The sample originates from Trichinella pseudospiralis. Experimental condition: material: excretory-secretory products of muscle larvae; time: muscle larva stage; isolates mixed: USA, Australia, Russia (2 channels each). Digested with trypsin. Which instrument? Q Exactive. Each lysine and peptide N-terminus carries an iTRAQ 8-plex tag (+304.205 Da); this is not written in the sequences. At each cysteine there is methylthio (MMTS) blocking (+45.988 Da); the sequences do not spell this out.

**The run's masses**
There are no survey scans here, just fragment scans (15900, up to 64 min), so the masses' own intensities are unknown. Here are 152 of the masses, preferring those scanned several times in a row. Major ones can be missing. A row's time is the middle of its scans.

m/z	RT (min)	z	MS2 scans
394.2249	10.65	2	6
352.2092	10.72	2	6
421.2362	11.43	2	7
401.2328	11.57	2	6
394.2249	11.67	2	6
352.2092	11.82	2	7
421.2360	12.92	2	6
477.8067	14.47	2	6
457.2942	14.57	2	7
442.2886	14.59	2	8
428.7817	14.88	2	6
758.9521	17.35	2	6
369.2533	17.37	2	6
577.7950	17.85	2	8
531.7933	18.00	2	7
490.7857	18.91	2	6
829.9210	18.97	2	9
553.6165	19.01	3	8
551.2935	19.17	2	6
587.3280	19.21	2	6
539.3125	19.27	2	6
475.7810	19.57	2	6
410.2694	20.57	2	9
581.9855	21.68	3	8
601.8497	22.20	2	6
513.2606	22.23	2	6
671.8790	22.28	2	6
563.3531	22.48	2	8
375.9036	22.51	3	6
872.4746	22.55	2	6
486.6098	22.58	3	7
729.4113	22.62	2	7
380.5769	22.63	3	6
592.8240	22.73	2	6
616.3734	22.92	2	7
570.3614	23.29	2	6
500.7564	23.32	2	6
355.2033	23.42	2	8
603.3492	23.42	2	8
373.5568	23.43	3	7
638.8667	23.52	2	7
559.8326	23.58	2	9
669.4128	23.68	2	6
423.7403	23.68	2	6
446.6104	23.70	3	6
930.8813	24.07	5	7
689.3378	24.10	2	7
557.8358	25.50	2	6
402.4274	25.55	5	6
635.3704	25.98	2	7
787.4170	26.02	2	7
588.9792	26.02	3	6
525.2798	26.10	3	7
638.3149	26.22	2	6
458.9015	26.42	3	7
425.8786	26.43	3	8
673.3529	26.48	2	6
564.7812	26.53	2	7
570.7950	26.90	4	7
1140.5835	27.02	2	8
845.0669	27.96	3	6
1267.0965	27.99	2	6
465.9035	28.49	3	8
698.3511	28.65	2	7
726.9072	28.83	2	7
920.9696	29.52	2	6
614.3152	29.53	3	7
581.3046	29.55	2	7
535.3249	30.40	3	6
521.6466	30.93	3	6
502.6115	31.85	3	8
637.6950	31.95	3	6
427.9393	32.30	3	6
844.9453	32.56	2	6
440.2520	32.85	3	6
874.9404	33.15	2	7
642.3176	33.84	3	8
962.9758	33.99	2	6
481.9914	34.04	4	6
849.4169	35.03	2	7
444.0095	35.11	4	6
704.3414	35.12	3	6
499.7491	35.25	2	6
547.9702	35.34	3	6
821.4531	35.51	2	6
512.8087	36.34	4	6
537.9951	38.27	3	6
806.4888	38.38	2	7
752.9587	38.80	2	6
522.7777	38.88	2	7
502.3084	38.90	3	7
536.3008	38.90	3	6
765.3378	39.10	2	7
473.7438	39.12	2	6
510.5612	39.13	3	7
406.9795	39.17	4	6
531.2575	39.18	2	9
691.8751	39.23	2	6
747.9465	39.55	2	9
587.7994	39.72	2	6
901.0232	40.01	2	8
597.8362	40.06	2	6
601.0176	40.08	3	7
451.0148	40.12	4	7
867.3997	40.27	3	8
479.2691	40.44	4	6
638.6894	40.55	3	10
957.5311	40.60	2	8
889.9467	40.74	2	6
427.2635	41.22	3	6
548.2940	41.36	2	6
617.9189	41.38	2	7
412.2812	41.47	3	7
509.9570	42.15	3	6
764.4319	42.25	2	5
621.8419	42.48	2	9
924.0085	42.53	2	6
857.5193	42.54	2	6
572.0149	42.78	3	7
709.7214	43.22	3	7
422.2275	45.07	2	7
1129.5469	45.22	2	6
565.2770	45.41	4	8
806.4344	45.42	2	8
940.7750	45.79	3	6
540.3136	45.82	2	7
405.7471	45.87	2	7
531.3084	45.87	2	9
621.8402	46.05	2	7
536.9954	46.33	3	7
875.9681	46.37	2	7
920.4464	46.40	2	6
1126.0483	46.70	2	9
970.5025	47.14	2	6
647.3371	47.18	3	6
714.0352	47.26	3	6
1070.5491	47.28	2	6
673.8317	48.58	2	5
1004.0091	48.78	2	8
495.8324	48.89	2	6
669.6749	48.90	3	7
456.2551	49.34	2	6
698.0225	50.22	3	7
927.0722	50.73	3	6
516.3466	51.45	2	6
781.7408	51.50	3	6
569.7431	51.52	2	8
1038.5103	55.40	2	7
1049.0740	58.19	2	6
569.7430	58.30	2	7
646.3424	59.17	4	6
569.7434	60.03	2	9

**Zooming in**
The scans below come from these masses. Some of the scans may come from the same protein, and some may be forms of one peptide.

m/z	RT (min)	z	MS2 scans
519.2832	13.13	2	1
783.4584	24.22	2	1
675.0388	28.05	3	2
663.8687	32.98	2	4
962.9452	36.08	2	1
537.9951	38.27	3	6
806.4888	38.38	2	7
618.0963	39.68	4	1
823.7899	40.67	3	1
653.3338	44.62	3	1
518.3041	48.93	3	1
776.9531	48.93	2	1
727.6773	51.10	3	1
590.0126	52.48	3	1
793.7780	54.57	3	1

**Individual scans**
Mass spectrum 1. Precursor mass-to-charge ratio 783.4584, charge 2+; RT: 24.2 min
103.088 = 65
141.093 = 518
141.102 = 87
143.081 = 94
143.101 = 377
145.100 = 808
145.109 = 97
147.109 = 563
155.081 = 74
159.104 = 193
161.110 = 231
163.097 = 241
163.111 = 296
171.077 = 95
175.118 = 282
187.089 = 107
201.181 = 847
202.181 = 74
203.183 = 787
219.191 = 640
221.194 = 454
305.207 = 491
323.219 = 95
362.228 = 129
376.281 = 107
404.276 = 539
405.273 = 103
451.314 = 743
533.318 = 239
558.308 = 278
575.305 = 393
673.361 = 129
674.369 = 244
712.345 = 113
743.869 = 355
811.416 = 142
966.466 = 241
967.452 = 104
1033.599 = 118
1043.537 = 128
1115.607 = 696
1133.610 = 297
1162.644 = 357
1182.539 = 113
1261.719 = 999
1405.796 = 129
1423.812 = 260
Best candidate: no peptide assigned

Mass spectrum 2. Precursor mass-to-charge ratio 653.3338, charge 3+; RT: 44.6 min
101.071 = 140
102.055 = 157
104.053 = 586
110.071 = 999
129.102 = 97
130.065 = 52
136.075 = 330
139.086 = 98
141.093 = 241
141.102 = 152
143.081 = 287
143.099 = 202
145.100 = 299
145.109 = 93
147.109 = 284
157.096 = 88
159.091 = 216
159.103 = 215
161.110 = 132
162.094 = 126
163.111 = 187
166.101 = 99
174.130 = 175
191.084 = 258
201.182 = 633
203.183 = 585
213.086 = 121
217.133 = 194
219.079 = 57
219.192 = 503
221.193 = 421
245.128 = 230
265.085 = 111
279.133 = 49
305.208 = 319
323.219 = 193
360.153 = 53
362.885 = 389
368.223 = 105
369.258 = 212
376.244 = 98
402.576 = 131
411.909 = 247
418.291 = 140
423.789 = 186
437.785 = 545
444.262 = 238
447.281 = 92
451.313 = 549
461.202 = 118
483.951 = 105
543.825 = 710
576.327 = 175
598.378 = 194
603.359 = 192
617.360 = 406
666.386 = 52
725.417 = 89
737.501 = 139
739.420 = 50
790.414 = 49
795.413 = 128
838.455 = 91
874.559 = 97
Best candidate: KHPDFPFESMD 65%; alternatively anything else 35%
From: 1,5-anhydro-D-fructose reductase (AKR1E2, A0A0V1HDV2), if the peptide is right
Annotation: 265.085 y2 | 737.501 b1 | 369.258 b1++ | 874.559 b2 | 437.785 b2++ | 543.825 b4++ | 617.360 b5++ | 739.420 b7++ | 795.413 b8-NH3++ | 838.455 b9-H2O++ | 360.153 PDF internal | 461.202 PFES internal | 102.055 imm. E | 104.053 imm. M | 110.071 imm. H | 305.208 cleaved tag

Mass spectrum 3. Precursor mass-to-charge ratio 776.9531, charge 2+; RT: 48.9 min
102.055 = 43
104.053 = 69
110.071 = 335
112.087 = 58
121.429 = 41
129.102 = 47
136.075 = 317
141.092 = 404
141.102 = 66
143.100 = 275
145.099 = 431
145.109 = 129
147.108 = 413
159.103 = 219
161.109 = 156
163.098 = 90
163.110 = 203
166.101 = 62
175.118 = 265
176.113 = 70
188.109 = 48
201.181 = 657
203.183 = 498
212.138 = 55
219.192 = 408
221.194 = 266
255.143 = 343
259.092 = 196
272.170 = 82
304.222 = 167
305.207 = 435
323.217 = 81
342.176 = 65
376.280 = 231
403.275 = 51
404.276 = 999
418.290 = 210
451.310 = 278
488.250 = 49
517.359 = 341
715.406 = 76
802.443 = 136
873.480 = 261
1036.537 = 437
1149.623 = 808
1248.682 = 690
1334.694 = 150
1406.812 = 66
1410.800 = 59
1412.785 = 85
Best candidate: VLYASALTASPR 99%
From: Elongation factor 2 (eef-2, A0A0V0Y7C1)
Annotation: 175.118 y1 | 272.170 y2 | 715.406 y7 | 802.443 y8 | 873.480 y9 | 1036.537 y10 | 1149.623 y11 | 404.276 b1 | 517.359 b2 | 255.143 y2-NH3 | 342.176 y3-NH3 | 376.280 a1 | 112.087 imm. R-NH3 | 136.075 imm. Y

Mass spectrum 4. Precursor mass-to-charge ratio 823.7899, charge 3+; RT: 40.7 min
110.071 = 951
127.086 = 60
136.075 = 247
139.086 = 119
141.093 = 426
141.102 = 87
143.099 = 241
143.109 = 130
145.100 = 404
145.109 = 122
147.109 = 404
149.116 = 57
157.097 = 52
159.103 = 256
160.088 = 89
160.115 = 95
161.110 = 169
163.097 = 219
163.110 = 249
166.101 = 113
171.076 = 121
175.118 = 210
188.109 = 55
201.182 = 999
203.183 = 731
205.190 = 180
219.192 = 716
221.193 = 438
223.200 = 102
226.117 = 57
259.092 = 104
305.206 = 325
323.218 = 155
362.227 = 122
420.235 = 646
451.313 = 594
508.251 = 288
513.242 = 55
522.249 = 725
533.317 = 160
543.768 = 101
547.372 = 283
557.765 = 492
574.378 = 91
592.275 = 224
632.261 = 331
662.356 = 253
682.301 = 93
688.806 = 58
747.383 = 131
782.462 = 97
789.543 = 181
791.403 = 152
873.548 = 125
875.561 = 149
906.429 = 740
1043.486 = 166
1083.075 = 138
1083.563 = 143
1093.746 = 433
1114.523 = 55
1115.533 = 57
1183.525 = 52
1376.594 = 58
Best candidate: DLEEDHACIPLKK 99%
From: Elongation factor 2 (eef-2, A0A0V0Y7C1)
Annotation: 451.313 y1 | 1093.746 y4 | 547.372 y4++ | 782.462 y8++ | 420.235 b1 | 533.317 b2 | 662.356 b3 | 791.403 b4 | 906.429 b5 | 1043.486 b6 | 522.249 b6++ | 1114.523 b7 | 557.765 b7++ | 632.261 b8++ | 1376.594 b9 | 688.806 b9++ | 513.242 b6-H2O++ | 110.071 imm. H | 1115.533 b7 iso1

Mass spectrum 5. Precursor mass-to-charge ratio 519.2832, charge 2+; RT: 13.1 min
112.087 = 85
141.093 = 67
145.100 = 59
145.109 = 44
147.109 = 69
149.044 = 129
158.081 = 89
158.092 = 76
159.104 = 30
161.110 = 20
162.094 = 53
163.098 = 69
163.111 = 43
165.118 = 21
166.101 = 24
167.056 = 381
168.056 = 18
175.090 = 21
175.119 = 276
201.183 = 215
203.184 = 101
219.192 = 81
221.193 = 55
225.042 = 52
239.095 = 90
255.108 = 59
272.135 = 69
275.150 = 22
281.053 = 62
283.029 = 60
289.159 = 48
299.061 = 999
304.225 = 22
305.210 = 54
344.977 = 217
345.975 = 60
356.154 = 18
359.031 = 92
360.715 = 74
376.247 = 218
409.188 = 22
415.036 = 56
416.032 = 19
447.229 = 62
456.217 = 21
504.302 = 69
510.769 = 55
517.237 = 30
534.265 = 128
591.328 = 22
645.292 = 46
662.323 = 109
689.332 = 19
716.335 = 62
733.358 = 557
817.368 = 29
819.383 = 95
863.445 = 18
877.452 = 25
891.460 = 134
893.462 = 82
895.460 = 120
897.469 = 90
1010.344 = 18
Best candidate: AQSGTNR 75%; alternatively anything else 25%
From: Calponin-like protein OV9M (T4E_1162, A0A0V0Y997), if the peptide is right
Annotation: 175.119 y1 | 289.159 y2 | 447.229 y4 | 534.265 y5 | 662.323 y6 | 376.247 b1 | 504.302 b2 | 591.328 b3 | 863.445 b6 | 158.092 y1-NH3 | 272.135 y2-NH3 | 517.237 y5-NH3 | 645.292 y6-NH3 | 510.769 prec-NH3++ | 112.087 imm. R-NH3 | 305.210 cleaved tag

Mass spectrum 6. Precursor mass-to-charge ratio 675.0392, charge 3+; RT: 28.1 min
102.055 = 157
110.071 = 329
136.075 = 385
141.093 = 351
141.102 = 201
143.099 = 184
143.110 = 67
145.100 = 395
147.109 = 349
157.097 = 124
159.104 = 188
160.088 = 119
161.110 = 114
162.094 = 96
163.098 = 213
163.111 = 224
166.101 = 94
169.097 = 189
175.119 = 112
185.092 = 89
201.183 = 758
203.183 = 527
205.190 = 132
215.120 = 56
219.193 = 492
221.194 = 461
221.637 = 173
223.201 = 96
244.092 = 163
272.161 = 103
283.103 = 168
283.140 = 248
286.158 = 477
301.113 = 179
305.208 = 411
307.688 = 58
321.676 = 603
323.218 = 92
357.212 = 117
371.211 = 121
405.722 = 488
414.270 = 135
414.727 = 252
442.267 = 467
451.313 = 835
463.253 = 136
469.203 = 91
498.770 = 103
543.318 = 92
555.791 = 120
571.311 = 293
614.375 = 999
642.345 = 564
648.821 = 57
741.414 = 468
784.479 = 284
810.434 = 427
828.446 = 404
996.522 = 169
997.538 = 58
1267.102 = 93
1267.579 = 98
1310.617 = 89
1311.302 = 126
Best candidate: HEAVSPANEGIYK 99%
From: Basement membrane proteoglycan (unc-52, A0A0V1FWG6)
Annotation: 451.313 y1 | 614.375 y2 | 307.688 y2++ | 784.479 y4 | 442.267 b1 | 221.637 b1++ | 571.311 b2 | 286.158 b2++ | 642.345 b3 | 321.676 b3++ | 741.414 b4 | 371.211 b4++ | 828.446 b5 | 414.727 b5++ | 463.253 b6++ | 996.522 b7 | 498.770 b7++ | 555.791 b8++ | 648.821 b10++ | 810.434 b5-H2O | 405.722 b5-H2O++ | 414.270 a1 | 543.318 a2 | 141.102 PA-CO internal | 157.097 SP-CO internal | 169.097 PA internal | 185.092 SP internal | 244.092 NE internal | 283.103 NEG-H2O internal | 283.140 PAN internal | 301.113 NEG internal | 469.203 PANEG internal | 102.055 imm. E | 110.071 imm. H | 136.075 imm. Y | 305.208 cleaved tag

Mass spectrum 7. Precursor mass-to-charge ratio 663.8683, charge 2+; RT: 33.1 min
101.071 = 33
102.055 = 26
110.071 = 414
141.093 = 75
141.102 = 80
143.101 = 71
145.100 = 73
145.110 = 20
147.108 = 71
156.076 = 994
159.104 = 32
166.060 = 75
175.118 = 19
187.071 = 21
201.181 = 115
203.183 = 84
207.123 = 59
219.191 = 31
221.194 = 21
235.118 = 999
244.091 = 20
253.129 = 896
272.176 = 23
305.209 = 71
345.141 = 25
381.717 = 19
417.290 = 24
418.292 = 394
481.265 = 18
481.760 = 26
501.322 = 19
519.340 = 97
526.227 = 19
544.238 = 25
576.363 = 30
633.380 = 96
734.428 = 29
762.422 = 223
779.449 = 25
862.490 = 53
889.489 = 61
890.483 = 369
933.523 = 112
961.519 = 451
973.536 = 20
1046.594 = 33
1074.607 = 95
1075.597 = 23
Best candidate: ITGGEQAIPH 99%
From: Chymotrypsinogen B (Ctrb1, A0A0V1DVQ0)
Annotation: 156.076 y1 | 253.129 y2 | 418.292 b1 | 519.340 b2 | 576.363 b3 | 633.380 b4 | 762.422 b5 | 890.483 b6 | 961.519 b7 | 1074.607 b8 | 235.118 y2-H2O | 501.322 b2-H2O | 734.428 a5 | 862.490 a6 | 933.523 a7 | 187.071 GE internal | 244.091 GGE internal | 345.141 TGGE internal | 101.071 imm. Q | 102.055 imm. E | 110.071 imm. H | 305.209 cleaved tag

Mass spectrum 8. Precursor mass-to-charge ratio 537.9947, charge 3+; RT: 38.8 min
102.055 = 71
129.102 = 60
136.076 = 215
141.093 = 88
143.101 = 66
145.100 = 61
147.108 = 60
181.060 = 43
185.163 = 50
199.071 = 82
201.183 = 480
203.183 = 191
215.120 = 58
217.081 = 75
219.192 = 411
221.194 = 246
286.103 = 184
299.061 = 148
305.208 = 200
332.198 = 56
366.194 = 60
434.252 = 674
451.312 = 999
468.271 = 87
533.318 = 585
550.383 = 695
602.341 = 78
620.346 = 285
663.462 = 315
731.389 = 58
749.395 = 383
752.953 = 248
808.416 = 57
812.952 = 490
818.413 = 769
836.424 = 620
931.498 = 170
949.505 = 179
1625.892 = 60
Best candidate: EVSESIIVK 99%
From: Chymotrypsinogen B (Ctrb1, A0A0V1DVQ0)
Annotation: 451.312 y1 | 550.383 y2 | 663.462 y3 | 434.252 b1 | 533.318 b2 | 620.346 b3 | 749.395 b4 | 836.424 b5 | 949.505 b6 | 602.341 b3-H2O | 731.389 b4-H2O | 818.413 b5-H2O | 931.498 b6-H2O | 199.071 SE-H2O internal | 217.081 SE internal | 102.055 imm. E | 305.208 cleaved tag

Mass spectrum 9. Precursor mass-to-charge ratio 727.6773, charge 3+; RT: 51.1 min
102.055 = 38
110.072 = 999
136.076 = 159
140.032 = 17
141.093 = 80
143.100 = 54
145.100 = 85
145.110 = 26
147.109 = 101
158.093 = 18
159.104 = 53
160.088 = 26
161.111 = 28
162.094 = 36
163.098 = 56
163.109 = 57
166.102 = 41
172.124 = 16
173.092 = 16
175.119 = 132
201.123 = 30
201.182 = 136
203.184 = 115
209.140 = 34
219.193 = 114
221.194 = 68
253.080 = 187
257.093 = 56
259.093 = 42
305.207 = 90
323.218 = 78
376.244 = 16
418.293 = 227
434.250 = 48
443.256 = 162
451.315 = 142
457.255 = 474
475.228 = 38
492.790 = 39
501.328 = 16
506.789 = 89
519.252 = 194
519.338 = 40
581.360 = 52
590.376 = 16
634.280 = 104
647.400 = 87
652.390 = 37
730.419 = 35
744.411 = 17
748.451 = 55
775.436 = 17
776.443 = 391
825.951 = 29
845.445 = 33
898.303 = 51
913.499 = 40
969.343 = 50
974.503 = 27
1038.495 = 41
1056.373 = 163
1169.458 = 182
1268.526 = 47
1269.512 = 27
Best candidate: LTAGEHVLSACDDAGSER 99%
From: Splicing factor 3B subunit 3 (sf3b3, A0A0V1JI99)
Annotation: 175.119 y1 | 519.252 y5 | 634.280 y6 | 898.303 y8 | 969.343 y9 | 1056.373 y10 | 1169.458 y11 | 1268.526 y12 | 418.293 b1 | 519.338 b2 | 590.376 b3 | 647.400 b4 | 776.443 b5 | 913.499 b6 | 457.255 b6++ | 506.789 b7++ | 158.093 y1-NH3 | 501.328 b2-H2O | 748.451 a5 | 173.092 TA internal | 201.123 LS internal | 102.055 imm. E | 110.072 imm. H

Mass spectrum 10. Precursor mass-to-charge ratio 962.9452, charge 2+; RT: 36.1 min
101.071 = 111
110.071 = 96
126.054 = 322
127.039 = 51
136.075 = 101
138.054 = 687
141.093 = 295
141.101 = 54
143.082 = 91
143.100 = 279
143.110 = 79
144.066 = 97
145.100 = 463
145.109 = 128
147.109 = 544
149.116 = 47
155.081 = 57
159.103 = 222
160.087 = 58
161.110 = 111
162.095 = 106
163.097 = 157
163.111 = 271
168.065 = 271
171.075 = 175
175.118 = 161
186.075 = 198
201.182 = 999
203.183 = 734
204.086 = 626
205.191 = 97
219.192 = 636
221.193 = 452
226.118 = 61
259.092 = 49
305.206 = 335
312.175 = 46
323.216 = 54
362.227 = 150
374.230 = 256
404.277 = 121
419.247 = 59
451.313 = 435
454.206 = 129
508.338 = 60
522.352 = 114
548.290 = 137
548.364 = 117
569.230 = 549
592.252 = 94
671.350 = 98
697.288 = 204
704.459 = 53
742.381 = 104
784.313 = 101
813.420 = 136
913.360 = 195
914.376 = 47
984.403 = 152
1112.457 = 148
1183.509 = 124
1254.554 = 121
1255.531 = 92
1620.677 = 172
Best candidate: CDQSEAQAACAK 99%
From: Uncharacterized protein (T4B_2059, A0A0V1GQ44)
Annotation: 451.313 y1 | 522.352 y2 | 671.350 y3 | 742.381 y4 | 813.420 y5 | 454.206 b1 | 569.230 b2 | 697.288 b3 | 784.313 b4 | 913.360 b5 | 984.403 b6 | 1112.457 b7 | 1183.509 b8 | 101.071 imm. Q

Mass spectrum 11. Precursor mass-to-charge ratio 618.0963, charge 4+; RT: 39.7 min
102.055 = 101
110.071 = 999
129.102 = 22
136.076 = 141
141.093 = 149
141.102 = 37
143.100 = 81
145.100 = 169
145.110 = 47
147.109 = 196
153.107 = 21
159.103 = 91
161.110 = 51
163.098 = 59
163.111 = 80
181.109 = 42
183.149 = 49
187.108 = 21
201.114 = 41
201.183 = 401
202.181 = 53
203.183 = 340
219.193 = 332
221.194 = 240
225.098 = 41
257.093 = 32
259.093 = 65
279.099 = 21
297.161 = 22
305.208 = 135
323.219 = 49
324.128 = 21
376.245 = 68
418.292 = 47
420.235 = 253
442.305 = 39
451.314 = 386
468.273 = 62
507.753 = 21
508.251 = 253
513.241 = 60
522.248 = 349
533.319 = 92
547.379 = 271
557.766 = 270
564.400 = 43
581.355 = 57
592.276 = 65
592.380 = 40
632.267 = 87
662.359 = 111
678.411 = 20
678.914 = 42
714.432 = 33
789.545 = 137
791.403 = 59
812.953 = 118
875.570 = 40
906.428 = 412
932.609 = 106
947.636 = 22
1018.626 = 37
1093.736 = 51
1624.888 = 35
Same neutral mass as scan 4, at another charge. The peaks in common include scan 4's b4, b5, b6++, b7++, b8++, y1, y4 and y4++.
Best candidate: DLEEDHACIPLKK 99%
From: Elongation factor 2 (eef-2, A0A0V0Y7C1)
Annotation: 451.314 y1 | 442.305 y2++ | 1093.736 y4 | 547.379 y4++ | 678.411 y6++ | 420.235 b1 | 533.319 b2 | 662.359 b3 | 791.403 b4 | 906.428 b5 | 522.248 b6++ | 557.766 b7++ | 632.267 b8++ | 513.241 b6-H2O++ | 324.128 DHA internal | 102.055 imm. E | 110.071 imm. H | 305.208 cleaved tag

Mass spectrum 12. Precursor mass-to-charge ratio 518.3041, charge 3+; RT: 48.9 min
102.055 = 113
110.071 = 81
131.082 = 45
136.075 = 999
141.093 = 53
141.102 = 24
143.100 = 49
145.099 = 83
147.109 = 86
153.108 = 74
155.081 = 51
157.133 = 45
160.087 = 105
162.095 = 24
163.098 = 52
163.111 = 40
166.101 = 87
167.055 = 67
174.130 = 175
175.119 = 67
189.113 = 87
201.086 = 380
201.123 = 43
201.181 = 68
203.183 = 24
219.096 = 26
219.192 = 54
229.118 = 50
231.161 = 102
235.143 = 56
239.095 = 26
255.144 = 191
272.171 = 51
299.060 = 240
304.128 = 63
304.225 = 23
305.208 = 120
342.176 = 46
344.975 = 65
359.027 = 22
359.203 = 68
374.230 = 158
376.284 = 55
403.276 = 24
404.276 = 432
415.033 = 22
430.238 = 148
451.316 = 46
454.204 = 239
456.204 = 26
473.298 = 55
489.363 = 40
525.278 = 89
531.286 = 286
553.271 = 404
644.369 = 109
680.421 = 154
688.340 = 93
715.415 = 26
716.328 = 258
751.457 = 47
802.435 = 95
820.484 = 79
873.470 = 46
The same neutral mass as scan 3, in a different charge state and at about the same time. Shared peaks include that scan's b1, y1, y2, y7, y8 and y9.
Best candidate: VLYASALTASPR 99%
From: Elongation factor 2 (eef-2, A0A0V0Y7C1)
Annotation: 175.119 y1 | 272.171 y2 | 359.203 y3 | 430.238 y4 | 531.286 y5 | 644.369 y6 | 715.415 y7 | 802.435 y8 | 873.470 y9 | 404.276 b1 | 680.421 b3 | 751.457 b4 | 255.144 y2-NH3 | 342.176 y3-NH3 | 820.484 b5-H2O | 376.284 a1 | 489.363 a2 | 136.075 imm. Y | 305.208 cleaved tag

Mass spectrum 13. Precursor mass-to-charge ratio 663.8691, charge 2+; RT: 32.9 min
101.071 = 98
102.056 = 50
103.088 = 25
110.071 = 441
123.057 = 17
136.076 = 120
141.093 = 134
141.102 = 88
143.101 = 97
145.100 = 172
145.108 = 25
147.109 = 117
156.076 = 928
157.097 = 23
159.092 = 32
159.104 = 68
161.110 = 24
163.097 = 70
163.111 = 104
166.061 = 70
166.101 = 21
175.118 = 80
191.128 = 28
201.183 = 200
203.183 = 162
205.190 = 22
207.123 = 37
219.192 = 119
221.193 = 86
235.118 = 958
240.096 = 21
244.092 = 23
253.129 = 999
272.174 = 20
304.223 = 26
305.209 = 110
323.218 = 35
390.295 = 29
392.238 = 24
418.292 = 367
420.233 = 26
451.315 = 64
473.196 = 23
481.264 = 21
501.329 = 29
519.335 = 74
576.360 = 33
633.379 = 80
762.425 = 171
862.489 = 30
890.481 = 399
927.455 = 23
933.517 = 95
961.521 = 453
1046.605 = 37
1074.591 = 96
Same precursor as scan 7 and at about the same time. Recurring here: scan 7's b3, b4, b5, b6, b7, b8, y1 and y2.
Best candidate: ITGGEQAIPH 99%
From: Chymotrypsinogen B (Ctrb1, A0A0V1DVQ0)
Annotation: 156.076 y1 | 253.129 y2 | 418.292 b1 | 519.335 b2 | 576.360 b3 | 633.379 b4 | 762.425 b5 | 890.481 b6 | 961.521 b7 | 1074.591 b8 | 235.118 y2-H2O | 501.329 b2-H2O | 390.295 a1 | 862.489 a6 | 933.517 a7 | 1046.605 a8 | 244.092 GGE internal | 101.071 imm. Q | 102.056 imm. E | 110.071 imm. H | 305.209 cleaved tag

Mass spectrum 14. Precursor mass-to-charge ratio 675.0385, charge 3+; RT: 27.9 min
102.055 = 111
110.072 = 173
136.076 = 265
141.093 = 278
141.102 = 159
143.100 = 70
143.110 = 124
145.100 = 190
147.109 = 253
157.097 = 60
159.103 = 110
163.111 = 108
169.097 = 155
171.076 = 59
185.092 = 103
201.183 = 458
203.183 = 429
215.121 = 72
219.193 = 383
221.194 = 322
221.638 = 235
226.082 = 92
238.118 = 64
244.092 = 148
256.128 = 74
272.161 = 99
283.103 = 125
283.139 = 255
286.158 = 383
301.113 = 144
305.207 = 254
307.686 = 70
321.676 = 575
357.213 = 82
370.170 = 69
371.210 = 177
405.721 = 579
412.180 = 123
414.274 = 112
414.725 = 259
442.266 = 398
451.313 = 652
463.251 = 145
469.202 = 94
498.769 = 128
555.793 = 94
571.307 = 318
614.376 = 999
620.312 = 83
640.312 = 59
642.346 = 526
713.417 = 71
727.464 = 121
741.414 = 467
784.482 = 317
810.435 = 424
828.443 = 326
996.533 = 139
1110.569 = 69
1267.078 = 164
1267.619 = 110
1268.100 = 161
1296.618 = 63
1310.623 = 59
Same precursor as scan 6 and at about the same time. Shared peaks include that scan's b5++, b6++, b7, b7++, b8++, y1, y2 and y4.
Best candidate: HEAVSPANEGIYK 99%
From: Basement membrane proteoglycan (unc-52, A0A0V1FWG6)
Annotation: 451.313 y1 | 614.376 y2 | 727.464 y3 | 784.482 y4 | 442.266 b1 | 221.638 b1++ | 571.307 b2 | 286.158 b2++ | 642.346 b3 | 321.676 b3++ | 741.414 b4 | 371.210 b4++ | 828.443 b5 | 414.725 b5++ | 463.251 b6++ | 996.533 b7 | 498.769 b7++ | 1110.569 b8 | 555.793 b8++ | 620.312 b9++ | 810.435 b5-H2O | 405.721 b5-H2O++ | 640.312 b10-NH3++ | 414.274 a1 | 713.417 a4 | 141.102 PA-CO internal | 157.097 SP-CO internal | 169.097 PA internal | 185.092 SP internal | 226.082 NE-H2O internal | 238.118 SPA-H2O internal | 244.092 NE internal | 256.128 SPA internal | 283.103 NEG-H2O internal | 283.139 PAN internal | 301.113 NEG internal | 370.170 SPAN internal | 412.180 PANE internal | 469.202 PANEG internal | 102.055 imm. E | 110.072 imm. H | 136.076 imm. Y | 305.207 cleaved tag

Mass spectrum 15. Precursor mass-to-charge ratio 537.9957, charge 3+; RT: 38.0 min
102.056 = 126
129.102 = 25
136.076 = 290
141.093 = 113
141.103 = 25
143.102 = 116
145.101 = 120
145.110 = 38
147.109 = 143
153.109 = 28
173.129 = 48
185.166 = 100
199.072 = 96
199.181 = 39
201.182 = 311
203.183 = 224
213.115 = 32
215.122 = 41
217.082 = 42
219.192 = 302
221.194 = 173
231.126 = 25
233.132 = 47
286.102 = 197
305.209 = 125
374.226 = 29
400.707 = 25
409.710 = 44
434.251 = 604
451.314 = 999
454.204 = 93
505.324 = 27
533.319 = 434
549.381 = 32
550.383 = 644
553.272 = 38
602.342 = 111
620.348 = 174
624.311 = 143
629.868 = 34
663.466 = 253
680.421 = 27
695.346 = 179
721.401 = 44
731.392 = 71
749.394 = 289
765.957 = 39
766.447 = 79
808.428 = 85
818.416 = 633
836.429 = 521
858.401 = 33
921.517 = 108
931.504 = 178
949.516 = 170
Same precursor as scan 8. Recurring here: that scan's b2, b3, b4, b5, b6, y1, y2 and y3.
Best candidate: EVSESIIVK 99%
From: Chymotrypsinogen B (Ctrb1, A0A0V1DVQ0)
Annotation: 451.314 y1 | 550.383 y2 | 663.466 y3 | 434.251 b1 | 533.319 b2 | 620.348 b3 | 749.394 b4 | 836.429 b5 | 949.516 b6 | 602.342 b3-H2O | 731.392 b4-H2O | 818.416 b5-H2O | 931.504 b6-H2O | 505.324 a2 | 721.401 a4 | 808.428 a5 | 921.517 a6 | 217.082 SE internal | 102.056 imm. E | 305.209 cleaved tag

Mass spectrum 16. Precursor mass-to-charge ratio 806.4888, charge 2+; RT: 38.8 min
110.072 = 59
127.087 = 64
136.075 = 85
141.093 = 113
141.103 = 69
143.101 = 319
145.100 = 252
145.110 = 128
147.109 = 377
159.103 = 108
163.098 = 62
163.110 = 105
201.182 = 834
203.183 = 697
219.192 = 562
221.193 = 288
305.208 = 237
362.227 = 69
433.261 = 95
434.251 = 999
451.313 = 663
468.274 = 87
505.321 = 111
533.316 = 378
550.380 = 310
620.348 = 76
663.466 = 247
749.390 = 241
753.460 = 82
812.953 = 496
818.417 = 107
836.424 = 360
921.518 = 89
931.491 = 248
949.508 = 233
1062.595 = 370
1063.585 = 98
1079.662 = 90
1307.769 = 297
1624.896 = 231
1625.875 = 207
Same neutral mass as scan 8, in a different charge state and at about the same time. The peaks in common include scan 8's b2, b3, b4, b5, b6, y1, y2 and y3.
Best candidate: EVSESIIVK 99%
From: Chymotrypsinogen B (Ctrb1, A0A0V1DVQ0)
Annotation: 451.313 y1 | 550.380 y2 | 663.466 y3 | 1079.662 y7 | 434.251 b1 | 533.316 b2 | 620.348 b3 | 749.390 b4 | 836.424 b5 | 949.508 b6 | 1062.595 b7 | 818.417 b5-H2O | 931.491 b6-H2O | 505.321 a2 | 305.208 cleaved tag

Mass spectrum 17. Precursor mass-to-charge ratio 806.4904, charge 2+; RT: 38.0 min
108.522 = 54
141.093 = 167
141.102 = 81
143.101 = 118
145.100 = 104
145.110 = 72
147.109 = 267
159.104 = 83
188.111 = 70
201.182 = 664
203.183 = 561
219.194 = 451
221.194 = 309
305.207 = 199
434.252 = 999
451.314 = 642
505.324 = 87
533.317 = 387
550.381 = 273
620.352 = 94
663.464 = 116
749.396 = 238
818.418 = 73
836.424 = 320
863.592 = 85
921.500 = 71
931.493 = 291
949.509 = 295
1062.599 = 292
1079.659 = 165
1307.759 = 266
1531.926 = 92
The same neutral mass as scan 15, in a different charge state and at about the same time. The peaks in common include scan 15's b2, b3, b4, b5, b6, y1, y2 and y3.
Best candidate: EVSESIIVK 99%
From: Chymotrypsinogen B (Ctrb1, A0A0V1DVQ0)
Annotation: 451.314 y1 | 550.381 y2 | 663.464 y3 | 863.592 y5 | 1079.659 y7 | 434.252 b1 | 533.317 b2 | 620.352 b3 | 749.396 b4 | 836.424 b5 | 949.509 b6 | 1062.599 b7 | 818.418 b5-H2O | 931.493 b6-H2O | 505.324 a2

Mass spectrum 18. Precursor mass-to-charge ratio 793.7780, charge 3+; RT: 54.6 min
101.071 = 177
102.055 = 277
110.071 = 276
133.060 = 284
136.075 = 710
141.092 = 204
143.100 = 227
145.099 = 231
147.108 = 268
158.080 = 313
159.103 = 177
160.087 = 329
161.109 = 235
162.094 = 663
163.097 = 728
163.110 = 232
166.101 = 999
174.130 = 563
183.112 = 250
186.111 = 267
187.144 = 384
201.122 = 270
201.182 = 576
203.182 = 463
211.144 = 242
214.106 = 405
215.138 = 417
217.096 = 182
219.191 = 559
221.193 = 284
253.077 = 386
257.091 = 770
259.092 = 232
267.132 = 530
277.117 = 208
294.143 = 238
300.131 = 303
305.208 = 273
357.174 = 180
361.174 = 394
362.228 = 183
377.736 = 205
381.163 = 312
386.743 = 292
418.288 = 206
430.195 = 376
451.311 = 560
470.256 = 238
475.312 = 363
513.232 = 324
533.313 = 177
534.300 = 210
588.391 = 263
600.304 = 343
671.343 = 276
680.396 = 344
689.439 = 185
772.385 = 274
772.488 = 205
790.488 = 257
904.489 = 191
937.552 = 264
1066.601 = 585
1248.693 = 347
Best candidate: GILTTFEVTLEVTACK 99%
From: Uncharacterized protein (T4D_6606, A0A0V1FU42)
Annotation: 451.311 y1 | 600.304 y2 | 671.343 y3 | 772.385 y4 | 362.228 b1 | 475.312 b2 | 588.391 b3 | 689.439 b4 | 790.488 b5 | 937.552 b6 | 1066.601 b7 | 1248.693 b9-H2O | 102.055 imm. E | 305.208 cleaved tag

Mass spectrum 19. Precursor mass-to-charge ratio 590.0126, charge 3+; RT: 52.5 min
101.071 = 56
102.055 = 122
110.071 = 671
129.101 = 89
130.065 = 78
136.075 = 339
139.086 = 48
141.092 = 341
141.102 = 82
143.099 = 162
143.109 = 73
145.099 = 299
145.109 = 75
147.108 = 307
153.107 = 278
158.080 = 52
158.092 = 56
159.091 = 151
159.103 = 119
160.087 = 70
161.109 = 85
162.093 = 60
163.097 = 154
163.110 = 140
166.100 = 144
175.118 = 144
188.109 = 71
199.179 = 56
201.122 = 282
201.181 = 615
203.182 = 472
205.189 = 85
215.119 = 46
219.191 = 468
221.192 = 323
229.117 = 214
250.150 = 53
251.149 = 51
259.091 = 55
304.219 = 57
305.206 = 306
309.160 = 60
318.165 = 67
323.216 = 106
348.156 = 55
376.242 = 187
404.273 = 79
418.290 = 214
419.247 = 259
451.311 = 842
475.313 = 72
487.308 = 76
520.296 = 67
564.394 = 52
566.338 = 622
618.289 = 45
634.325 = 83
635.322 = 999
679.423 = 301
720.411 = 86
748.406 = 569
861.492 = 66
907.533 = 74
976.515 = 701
Best candidate: NTDLIDIIDK 99%
From: Proliferation-associated protein 2G4 (PA2G4, A0A0V1E6I2)
Annotation: 451.311 y1 | 566.338 y2 | 679.423 y3 | 907.533 y5 | 419.247 b1 | 520.296 b2 | 635.322 b3 | 748.406 b4 | 861.492 b5 | 976.515 b6 | 618.289 b3-NH3 | 720.411 a4

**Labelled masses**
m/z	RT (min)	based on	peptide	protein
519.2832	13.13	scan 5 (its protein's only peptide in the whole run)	AQSGTNR (uncertain)	Calponin-like protein OV9M (A0A0V0Y997), if the peptide is right (rests on one peptide)
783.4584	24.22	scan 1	not assigned	-
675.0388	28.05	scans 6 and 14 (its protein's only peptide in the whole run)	HEAVSPANEGIYK	unc-52 (rests on one peptide)
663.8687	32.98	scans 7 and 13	ITGGEQAIPH	Ctrb1
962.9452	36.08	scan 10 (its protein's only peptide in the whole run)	CDQSEAQAACAK	Uncharacterized protein (A0A0V1GQ44) (rests on one peptide)
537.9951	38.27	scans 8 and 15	EVSESIIVK	Ctrb1
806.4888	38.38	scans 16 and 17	EVSESIIVK	Ctrb1
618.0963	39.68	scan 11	DLEEDHACIPLKK	eef-2
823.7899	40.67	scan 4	DLEEDHACIPLKK	eef-2
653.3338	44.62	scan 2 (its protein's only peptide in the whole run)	KHPDFPFESMD (uncertain)	AKR1E2, if the peptide is right (rests on one peptide)
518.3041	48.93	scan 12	VLYASALTASPR	eef-2
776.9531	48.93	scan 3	VLYASALTASPR	eef-2
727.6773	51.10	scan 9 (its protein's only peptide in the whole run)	LTAGEHVLSACDDAGSER	sf3b3 (rests on one peptide)
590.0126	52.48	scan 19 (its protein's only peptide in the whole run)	NTDLIDIIDK	PA2G4 (rests on one peptide)
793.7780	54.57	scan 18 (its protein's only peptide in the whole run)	GILTTFEVTLEVTACK	Uncharacterized protein (A0A0V1FU42) (rests on one peptide)

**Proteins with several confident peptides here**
- Scans 3, 4, 11 and 12: 2 peptides of Elongation factor 2 (eef-2, A0A0V0Y7C1). These scans cover residues 554-566 and 729-740 of its 859 residues.
- Scans 7, 8, 13, 15, 16 and 17: 2 peptides of Chymotrypsinogen B (Ctrb1, A0A0V1DVQ0). These scans cover residues 77-86 and 334-342 of its 345 residues.